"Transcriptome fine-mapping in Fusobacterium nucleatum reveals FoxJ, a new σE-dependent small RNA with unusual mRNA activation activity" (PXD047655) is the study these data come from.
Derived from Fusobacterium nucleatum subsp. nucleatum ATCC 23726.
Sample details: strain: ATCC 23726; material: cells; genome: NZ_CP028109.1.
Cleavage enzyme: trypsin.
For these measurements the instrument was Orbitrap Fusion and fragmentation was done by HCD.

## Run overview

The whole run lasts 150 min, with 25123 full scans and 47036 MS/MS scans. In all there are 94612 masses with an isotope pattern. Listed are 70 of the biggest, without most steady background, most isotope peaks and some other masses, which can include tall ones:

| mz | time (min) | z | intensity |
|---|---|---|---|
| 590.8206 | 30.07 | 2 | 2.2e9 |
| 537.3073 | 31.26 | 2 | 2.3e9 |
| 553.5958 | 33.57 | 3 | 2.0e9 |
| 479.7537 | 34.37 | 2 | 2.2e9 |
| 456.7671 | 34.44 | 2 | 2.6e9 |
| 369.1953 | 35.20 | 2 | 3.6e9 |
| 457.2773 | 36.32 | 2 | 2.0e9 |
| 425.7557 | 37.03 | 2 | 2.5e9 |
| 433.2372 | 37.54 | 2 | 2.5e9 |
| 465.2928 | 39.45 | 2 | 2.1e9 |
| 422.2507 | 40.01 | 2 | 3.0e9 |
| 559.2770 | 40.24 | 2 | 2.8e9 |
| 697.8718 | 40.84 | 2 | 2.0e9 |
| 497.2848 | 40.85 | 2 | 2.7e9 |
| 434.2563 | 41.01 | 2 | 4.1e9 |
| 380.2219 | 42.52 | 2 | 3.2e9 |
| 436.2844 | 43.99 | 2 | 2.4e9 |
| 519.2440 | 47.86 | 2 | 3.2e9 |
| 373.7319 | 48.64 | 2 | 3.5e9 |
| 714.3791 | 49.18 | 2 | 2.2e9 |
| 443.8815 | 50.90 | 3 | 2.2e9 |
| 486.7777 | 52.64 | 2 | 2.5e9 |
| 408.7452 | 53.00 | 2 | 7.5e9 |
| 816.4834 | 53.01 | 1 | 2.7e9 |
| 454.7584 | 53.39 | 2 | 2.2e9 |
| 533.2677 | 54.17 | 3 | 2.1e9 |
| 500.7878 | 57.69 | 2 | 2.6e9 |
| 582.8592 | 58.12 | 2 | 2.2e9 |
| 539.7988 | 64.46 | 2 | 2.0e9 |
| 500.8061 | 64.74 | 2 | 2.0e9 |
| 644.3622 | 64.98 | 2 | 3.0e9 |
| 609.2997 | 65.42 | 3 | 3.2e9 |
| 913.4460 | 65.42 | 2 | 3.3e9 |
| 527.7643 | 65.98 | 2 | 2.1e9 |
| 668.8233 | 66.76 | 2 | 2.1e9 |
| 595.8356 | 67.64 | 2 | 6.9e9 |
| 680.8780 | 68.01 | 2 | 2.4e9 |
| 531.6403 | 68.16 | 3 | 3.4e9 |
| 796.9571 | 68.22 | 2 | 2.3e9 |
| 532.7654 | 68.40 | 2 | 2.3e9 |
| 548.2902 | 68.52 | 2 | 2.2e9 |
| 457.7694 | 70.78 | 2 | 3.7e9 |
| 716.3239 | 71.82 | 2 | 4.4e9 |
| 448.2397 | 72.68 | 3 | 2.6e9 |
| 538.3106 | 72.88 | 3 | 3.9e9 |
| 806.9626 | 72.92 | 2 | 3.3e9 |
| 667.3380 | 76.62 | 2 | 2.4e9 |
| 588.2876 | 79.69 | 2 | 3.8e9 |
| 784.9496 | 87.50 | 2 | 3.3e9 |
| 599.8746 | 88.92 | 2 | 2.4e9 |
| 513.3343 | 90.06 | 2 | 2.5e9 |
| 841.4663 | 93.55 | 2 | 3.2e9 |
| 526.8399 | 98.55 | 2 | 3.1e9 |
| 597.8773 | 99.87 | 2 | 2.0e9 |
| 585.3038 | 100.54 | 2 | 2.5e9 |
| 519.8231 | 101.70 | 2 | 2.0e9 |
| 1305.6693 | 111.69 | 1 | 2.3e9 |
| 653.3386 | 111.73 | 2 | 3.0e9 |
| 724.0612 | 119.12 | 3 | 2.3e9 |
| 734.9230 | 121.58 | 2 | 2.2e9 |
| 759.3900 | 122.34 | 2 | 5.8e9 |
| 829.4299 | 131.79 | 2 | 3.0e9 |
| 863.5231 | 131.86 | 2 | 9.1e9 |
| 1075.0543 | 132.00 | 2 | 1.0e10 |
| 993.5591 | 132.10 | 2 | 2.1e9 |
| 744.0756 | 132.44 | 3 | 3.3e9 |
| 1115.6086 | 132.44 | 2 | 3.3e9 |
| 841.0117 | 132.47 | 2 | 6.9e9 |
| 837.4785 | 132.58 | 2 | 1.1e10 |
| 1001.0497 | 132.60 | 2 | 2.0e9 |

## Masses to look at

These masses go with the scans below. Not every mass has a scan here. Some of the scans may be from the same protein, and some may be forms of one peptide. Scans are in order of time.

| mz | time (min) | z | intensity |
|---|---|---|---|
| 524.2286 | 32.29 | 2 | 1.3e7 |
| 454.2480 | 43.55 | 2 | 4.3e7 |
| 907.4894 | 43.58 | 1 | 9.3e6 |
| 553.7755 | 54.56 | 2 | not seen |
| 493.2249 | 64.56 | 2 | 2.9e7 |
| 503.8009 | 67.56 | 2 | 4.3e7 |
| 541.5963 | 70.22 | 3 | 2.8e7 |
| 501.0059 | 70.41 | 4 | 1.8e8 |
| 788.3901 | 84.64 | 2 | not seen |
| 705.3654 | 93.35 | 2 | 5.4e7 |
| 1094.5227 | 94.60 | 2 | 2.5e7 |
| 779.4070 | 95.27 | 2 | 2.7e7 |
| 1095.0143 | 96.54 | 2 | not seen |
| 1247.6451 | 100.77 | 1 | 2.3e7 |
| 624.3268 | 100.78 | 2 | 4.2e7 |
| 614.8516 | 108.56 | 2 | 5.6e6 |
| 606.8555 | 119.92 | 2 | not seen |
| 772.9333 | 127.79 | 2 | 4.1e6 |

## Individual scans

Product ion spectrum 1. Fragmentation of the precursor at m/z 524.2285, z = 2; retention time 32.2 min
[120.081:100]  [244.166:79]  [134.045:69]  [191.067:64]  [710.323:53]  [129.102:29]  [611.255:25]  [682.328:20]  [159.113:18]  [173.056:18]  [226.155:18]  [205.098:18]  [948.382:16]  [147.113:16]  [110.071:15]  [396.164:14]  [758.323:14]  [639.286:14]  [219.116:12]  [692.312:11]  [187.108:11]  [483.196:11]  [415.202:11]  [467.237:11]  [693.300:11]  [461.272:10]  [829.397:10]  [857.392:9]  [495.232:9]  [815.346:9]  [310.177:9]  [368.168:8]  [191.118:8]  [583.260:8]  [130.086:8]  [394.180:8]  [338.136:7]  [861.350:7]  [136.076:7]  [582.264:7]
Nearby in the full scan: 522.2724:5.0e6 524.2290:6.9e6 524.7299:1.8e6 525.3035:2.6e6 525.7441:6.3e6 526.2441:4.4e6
Peak labels: nothing assigned
First choice: none found

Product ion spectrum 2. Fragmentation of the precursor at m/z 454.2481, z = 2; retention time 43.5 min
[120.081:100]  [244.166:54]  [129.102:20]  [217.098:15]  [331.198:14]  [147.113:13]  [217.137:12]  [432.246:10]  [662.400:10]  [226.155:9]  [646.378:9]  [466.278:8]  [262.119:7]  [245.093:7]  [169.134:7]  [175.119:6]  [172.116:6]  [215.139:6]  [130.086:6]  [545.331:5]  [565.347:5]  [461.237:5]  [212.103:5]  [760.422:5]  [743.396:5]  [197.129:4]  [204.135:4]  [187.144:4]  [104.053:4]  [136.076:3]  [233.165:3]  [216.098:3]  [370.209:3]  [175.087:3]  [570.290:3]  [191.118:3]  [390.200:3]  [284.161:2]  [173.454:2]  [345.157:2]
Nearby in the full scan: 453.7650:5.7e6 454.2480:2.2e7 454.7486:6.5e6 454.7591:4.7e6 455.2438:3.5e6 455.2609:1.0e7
Peak labels: 147.113 y1, 244.166 y2, 331.198 y3, 432.246 y4, 545.331 y5, 646.378 y6, 760.422 y7, 262.119 b2, 129.102 y1-H2O, 130.086 y1-NH3, 226.155 y2-H2O, 743.396 y7-NH3, 245.093 b2-NH3, 345.157 b3-H2O, 187.144 int TL-CO, 197.129 int TL-H2O, 215.139 int TL, 216.098 int NT, 120.081 Imm-F
First choice: FNTLTSPK
Probability correct: 99%

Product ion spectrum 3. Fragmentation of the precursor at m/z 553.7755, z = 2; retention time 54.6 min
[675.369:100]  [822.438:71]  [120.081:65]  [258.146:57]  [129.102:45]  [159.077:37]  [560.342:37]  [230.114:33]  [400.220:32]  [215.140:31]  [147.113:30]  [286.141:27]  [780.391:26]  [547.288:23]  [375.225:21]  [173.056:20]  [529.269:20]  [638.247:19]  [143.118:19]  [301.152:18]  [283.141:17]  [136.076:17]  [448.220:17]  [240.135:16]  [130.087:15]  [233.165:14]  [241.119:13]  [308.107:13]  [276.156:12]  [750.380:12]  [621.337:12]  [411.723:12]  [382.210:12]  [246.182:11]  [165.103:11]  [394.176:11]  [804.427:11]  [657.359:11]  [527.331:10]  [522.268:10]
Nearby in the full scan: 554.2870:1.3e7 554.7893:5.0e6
Peak labels: 522.268 y4, 621.337 y5, 750.380 y6, 136.076 Imm-Y
First choice: ENIEVYSPR
Probability correct: 75%

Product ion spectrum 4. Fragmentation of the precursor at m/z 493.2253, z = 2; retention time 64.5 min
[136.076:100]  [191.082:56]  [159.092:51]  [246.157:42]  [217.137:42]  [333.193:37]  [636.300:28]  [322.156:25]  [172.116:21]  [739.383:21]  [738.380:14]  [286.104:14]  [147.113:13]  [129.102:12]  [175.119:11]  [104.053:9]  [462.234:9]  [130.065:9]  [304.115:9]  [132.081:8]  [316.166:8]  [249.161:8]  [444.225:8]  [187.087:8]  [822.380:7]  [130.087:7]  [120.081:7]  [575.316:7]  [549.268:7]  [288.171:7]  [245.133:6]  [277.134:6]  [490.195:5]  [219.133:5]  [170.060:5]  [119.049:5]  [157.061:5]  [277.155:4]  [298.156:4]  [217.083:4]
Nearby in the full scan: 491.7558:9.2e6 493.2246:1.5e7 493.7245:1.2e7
Peak labels: 147.113 y1, 333.193 y2, 462.234 y3, 549.268 y4, 636.300 y5, 822.380 y6, 129.102 y1-H2O, 130.087 y1-NH3, 316.166 y2-NH3, 444.225 y3-H2O, 322.156 a2, 217.083 int SE, 286.104 int SSE-H2O, 304.115 int SSE, 490.195 int WSSE, 136.076 Imm-Y, 159.092 Imm-W
First choice: YWSSEWK
Probability correct: 99%

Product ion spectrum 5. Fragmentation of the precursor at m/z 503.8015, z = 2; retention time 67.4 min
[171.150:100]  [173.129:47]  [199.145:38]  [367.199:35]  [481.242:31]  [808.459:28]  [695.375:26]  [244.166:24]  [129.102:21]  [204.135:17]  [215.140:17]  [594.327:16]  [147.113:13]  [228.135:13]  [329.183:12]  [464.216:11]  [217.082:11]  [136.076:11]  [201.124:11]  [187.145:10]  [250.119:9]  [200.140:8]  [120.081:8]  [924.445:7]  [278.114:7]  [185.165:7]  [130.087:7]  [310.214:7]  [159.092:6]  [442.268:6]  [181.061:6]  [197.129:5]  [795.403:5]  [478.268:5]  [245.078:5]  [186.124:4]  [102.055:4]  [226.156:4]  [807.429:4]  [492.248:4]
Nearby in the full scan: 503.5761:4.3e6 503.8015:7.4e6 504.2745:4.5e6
Peak labels: 147.113 y1, 204.135 y2, 367.199 y3, 481.242 y4, 594.327 y5, 695.375 y6, 808.459 y7, 199.145 b2, 129.102 y1-H2O, 130.087 y1-NH3, 186.124 y2-H2O, 464.216 y4-NH3, 171.150 a2, 187.145 int LT-CO, 197.129 int LT-H2O, 200.140 int IN-CO, 215.140 int LT, 228.135 int IN, 250.119 int NY-CO, 278.114 int NY, 329.183 int TIN, 442.268 int LTIN, 492.248 int TINY, 136.076 Imm-Y
First choice: VVLTINYGK
Probability correct: 99%

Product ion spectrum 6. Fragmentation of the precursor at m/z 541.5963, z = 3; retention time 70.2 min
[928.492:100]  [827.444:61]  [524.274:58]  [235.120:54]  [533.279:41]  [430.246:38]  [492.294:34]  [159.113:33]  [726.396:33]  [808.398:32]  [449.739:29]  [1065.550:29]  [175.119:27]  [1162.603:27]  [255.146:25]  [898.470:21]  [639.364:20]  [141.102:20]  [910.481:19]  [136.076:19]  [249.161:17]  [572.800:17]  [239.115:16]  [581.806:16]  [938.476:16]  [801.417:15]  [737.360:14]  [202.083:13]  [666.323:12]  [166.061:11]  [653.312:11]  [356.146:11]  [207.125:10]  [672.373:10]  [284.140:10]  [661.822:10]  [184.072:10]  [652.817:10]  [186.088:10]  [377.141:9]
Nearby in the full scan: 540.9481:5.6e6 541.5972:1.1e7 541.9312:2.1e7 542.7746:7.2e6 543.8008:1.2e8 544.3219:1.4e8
Peak labels: 175.119 y1, 492.294 y4, 639.364 y5, 726.396 y6, 827.444 y7, 928.492 y8, 1065.550 y9, 533.279 y9(2+), 1162.603 y10, 581.806 y10(2+), 661.822 y11(2+), 202.083 b3, 910.481 y8-H2O, 524.274 y9-H2O(2+), 572.800 y10-H2O(2+), 652.817 y11-H2O(2+), 653.312 y11-NH3(2+), 184.072 b3-H2O, 207.125 int PH-CO, 235.120 int PH, 239.115 int HT
First choice: GGSVC(+57.02)PHTTSFGFIR
Probability correct: 99%

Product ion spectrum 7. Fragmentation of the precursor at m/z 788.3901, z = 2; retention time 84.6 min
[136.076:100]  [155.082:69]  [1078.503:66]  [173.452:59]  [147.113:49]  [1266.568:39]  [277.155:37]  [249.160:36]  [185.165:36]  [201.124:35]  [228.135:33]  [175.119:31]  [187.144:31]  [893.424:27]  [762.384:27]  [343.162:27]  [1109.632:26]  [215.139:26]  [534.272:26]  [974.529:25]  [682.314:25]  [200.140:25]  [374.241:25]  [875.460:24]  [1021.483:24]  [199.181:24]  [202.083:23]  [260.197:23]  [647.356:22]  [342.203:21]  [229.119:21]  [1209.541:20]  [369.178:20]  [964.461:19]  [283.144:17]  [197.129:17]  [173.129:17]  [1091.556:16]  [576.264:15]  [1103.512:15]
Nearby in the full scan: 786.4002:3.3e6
Peak labels: 147.113 y1, 374.241 y4, 534.272 y5, 647.356 y6, 762.384 y7, 893.424 y8, 964.461 y9, 1021.483 y10, 1078.503 y11, 1209.541 y12, 1266.568 y13, 682.314 y14(2+), 185.165 a2, 228.135 int AGV
First choice: LVPGMGGAMDLC(+57.02)AGVK
Probability correct: 99%

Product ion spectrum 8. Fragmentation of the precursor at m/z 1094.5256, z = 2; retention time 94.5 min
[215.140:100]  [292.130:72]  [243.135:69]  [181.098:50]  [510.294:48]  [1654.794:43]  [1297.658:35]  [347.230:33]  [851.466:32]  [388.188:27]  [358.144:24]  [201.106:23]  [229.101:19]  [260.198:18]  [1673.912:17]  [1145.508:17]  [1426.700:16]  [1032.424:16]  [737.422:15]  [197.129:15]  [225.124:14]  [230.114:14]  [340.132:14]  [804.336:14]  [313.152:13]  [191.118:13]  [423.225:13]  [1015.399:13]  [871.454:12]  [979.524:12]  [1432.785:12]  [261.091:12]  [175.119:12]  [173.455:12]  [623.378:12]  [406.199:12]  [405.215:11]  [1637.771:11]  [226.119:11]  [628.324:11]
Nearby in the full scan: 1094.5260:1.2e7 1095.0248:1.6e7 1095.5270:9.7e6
Peak labels: 260.198 y2, 347.230 y3, 510.294 y4, 623.378 y5, 737.422 y6, 851.466 y7, 979.524 y8, 1297.658 y11, 1426.700 y12, 1654.794 y14, 243.135 b2, 406.199 b3, 1637.771 y14-NH3, 225.124 b2-H2O, 388.188 b3-H2O, 215.140 a2, 201.106 int PM-CO, 226.119 int QP, 229.101 int PM, 261.091 int ME, 292.130 int YQ, 340.132 int PME-H2O, 358.144 int PME, 405.215 int IYQ
First choice: EIYQPMEGFNQNNIYSLK
Probability correct: 99%

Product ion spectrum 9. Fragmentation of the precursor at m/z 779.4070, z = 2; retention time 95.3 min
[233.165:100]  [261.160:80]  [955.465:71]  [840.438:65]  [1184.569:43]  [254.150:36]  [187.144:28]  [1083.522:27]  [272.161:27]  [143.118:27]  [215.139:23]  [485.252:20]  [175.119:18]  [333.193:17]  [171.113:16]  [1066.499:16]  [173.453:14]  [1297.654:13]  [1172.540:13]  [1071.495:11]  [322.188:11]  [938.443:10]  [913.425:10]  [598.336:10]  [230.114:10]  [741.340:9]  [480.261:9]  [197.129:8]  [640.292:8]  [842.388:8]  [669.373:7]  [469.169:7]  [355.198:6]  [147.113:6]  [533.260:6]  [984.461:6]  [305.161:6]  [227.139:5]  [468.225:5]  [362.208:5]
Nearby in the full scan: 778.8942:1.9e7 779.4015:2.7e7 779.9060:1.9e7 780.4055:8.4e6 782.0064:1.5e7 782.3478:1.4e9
Peak labels: 175.119 y1, 322.188 y2, 485.252 y3, 598.336 y4, 669.373 y5, 840.438 y7, 955.465 y8, 1083.522 y9, 1184.569 y10, 1297.654 y11, 261.160 b2, 305.161 y2-NH3, 468.225 y3-NH3, 938.443 y8-NH3, 1066.499 y9-NH3, 233.165 a2, 187.144 int IT-CO, 197.129 int IT-H2O, 215.139 int IT, 230.114 int TQ, 362.208 int FIT
First choice: IFITQN(+0.98)GNALYFR
Probability correct: 99%

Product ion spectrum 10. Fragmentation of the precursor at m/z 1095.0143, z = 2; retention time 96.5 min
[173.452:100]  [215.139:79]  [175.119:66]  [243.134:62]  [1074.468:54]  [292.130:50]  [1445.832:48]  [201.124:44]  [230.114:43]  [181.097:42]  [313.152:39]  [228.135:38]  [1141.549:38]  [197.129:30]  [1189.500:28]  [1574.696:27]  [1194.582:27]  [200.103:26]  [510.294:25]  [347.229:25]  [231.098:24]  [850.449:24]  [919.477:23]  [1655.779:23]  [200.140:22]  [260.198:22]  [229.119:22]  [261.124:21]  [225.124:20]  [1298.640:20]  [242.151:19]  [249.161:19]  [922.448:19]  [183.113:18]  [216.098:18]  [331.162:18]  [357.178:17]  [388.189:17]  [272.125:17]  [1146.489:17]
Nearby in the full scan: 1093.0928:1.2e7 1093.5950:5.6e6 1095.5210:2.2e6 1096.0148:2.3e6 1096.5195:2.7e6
Peak labels: 260.198 y2, 347.229 y3, 510.294 y4, 1298.640 y11, 1655.779 y14, 243.134 b2, 225.124 b2-H2O, 388.189 b3-H2O, 215.139 a2
First choice: EIYQPMEGFNQNN(+0.98)IYSLK
Probability correct: 30%
Lower-ranked matches: EIYQPMEGFNQN(+0.98)NIYSLK (prob. 25%); EIYQPMEGFN(+0.98)QNNIYSLK (prob. 25%)
Positional isomers that this scan does not fully resolve.

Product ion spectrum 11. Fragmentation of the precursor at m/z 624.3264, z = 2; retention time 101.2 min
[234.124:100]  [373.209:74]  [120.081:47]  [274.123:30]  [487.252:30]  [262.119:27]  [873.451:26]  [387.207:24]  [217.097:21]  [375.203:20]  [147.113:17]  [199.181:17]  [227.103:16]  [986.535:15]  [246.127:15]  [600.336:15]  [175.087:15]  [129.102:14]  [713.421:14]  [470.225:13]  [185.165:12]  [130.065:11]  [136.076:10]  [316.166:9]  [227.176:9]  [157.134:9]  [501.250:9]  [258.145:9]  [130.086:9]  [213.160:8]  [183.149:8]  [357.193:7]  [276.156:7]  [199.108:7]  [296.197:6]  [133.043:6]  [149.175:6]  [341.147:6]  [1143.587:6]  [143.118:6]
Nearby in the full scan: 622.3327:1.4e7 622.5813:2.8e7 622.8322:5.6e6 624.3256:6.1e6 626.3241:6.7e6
Peak labels: 147.113 y1, 276.156 y2, 373.209 y3, 487.252 y4, 600.336 y5, 713.421 y6, 873.451 y7, 986.535 y8, 262.119 b2, 375.203 b3, 129.102 y1-H2O, 130.086 y1-NH3, 258.145 y2-H2O, 470.225 y4-NH3, 357.193 b3-H2O, 234.124 a2, 199.108 int PE-CO, 199.181 int LL-CO, 227.103 int PE, 227.176 int LL, 246.127 int LC(+57.02)-CO, 274.123 int LC(+57.02), 341.147 int NPE, 387.207 int LC(+57.02)L, 501.250 int C(+57.02)LLN, 120.081 Imm-F, 133.043 Imm-C(cam)
First choice: NFLC(+57.02)LLNPEK
Probability correct: 99%

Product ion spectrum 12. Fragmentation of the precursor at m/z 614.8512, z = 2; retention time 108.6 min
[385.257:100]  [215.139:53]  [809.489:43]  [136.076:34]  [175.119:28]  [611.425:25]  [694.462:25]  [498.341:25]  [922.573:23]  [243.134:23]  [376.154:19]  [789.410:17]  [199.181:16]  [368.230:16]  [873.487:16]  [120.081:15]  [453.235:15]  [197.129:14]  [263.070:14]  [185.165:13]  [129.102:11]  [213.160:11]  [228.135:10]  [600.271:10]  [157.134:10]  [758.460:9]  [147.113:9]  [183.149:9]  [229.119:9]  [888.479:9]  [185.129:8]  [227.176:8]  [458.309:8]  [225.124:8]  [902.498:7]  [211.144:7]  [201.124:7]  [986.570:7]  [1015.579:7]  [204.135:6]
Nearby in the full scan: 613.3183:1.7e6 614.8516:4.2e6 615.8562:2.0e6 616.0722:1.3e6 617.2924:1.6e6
Peak labels: 175.119 y1, 385.257 y3, 498.341 y4, 611.425 y5, 758.460 y6, 873.487 y7, 986.570 y8, 243.134 b2, 368.230 y3-NH3, 694.462 y6-CH4SO, 809.489 y7-CH4SO, 922.573 y8-CH4SO, 225.124 b2-H2O, 453.235 b4-H2O, 600.271 b5-H2O, 215.139 a2, 183.149 int IP-CO, 199.181 int LL-CO, 201.124 int LD-CO, 211.144 int IP, 227.176 int LL, 229.119 int LD, 263.070 int DM(+15.99), 376.154 int LDM(+15.99)
First choice: ELLDM(+15.99)LIPIR
Probability correct: 99%

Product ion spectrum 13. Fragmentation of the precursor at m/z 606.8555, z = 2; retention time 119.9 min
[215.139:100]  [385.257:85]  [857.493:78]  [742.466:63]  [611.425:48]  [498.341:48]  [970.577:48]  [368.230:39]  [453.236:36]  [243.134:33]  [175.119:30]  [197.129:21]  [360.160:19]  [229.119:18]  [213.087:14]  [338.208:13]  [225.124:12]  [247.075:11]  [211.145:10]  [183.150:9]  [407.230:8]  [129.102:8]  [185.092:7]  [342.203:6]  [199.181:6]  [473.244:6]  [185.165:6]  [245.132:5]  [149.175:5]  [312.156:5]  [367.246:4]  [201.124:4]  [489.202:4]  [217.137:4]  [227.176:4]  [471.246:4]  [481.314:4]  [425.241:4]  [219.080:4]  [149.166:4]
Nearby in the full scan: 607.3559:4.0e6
Against scan 12, the neutral mass is about 15.99 Da lighter. Recurring here: that scan's b2, y1, y3, y4 and y5. Moved by the same mass: that scan's y6 to 742.466, y7 to 857.493, y8 to 970.577.
Peak labels: 175.119 y1, 385.257 y3, 498.341 y4, 611.425 y5, 742.466 y6, 857.493 y7, 970.577 y8, 243.134 b2, 471.246 b4, 367.246 y3-H2O, 368.230 y3-NH3, 481.314 y4-NH3, 225.124 b2-H2O, 338.208 b3-H2O, 453.236 b4-H2O, 215.139 a2, 183.150 int IP-CO, 199.181 int LL-CO, 201.124 int LD-CO, 211.145 int IP, 217.137 int ML-CO, 219.080 int DM-CO, 227.176 int LL, 229.119 int LD, 245.132 int ML, 247.075 int DM, 342.203 int LLD, 360.160 int LDM, 473.244 int LLDM
First choice: ELLDMLIPIR
Probability correct: 99%

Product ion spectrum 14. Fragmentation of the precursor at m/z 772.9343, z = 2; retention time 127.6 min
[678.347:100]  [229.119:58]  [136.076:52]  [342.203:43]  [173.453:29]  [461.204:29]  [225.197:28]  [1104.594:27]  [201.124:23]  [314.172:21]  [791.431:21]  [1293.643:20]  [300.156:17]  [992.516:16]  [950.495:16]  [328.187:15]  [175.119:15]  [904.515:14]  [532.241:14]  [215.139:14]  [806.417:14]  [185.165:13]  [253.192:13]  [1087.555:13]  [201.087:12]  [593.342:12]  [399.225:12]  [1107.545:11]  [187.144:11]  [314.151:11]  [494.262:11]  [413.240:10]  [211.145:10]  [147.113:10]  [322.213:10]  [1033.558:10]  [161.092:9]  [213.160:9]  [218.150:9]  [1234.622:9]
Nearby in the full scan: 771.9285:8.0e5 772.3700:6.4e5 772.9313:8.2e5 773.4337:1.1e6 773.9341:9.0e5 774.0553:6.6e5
Peak labels: 147.113 y1, 218.150 y2, 494.262 y4, 678.347 y6, 791.431 y7, 904.515 y8, 1033.558 y9, 1104.594 y10, 229.119 b2, 342.203 b3, 201.124 a2, 185.165 int LV-CO, 201.087 int AE, 211.145 int LP, 213.160 int LV, 300.156 int VAE, 314.172 int AEL, 328.187 int DLV, 399.225 int DLVA, 413.240 int LVAE, 461.204 int PSFE, 532.241 int PSFEA
First choice: IDLVAELLPSFEAK
Probability correct: 99%

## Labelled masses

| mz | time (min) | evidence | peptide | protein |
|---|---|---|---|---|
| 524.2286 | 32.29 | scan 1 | unlabelled | - |
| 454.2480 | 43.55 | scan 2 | FNTLTSPK | Putative cysteine--tRNA ligase (D5RBW3) |
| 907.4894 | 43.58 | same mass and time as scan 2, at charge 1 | FNTLTSPK | Putative cysteine--tRNA ligase (D5RBW3) |
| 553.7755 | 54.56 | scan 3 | ENIEVYSPR (uncertain) | DNA 3'-5' helicase (D5RFU5), if the peptide is right |
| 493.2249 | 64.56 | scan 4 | YWSSEWK | Putative cysteine--tRNA ligase (D5RBW3) |
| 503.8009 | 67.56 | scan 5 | VVLTINYGK | Putative cysteine--tRNA ligase (D5RBW3) |
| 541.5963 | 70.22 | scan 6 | GGSVC(+57.02)PHTTSFGFIR | dxnH |
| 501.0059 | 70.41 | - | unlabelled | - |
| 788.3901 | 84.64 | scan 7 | LVPGMGGAMDLC(+57.02)AGVK | dxnH |
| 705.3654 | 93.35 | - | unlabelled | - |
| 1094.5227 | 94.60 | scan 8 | EIYQPMEGFNQNNIYSLK | Putative cysteine--tRNA ligase (D5RBW3) |
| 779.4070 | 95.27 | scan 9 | IFITQN(+0.98)GNALYFR | Putative cysteine--tRNA ligase (D5RBW3) |
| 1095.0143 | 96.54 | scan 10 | EIYQPMEGFNQNN(+0.98)IYSLK (site uncertain) | Putative cysteine--tRNA ligase (D5RBW3) |
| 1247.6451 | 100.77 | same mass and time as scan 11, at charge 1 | NFLC(+57.02)LLNPEK | Putative cysteine--tRNA ligase (D5RBW3) |
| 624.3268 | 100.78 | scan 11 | NFLC(+57.02)LLNPEK | Putative cysteine--tRNA ligase (D5RBW3) |
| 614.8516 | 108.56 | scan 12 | ELLDM(+15.99)LIPIR | Putative cysteine--tRNA ligase (D5RBW3) |
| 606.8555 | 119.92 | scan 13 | ELLDMLIPIR | Putative cysteine--tRNA ligase (D5RBW3) |
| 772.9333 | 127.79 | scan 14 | IDLVAELLPSFEAK | Putative cysteine--tRNA ligase (D5RBW3) |

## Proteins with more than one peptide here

- Scans 2, 4, 5, 8, 9, 10, 11, 12, 13 and 14: 8 peptides of Putative cysteine--tRNA ligase (HMPREF0397_0698, D5RBW3). These scans cover residues 43-55, 83-90, 94-103, 108-116, 131-162, 166-175 and 267-273 of its 317 residues.
- Scans 6 and 7: 2 peptides of 3-oxoacid CoA-transferase, B subunit (dxnH, D5RDY6). These scans cover residues 81-95 and 124-139 of its 219 residues.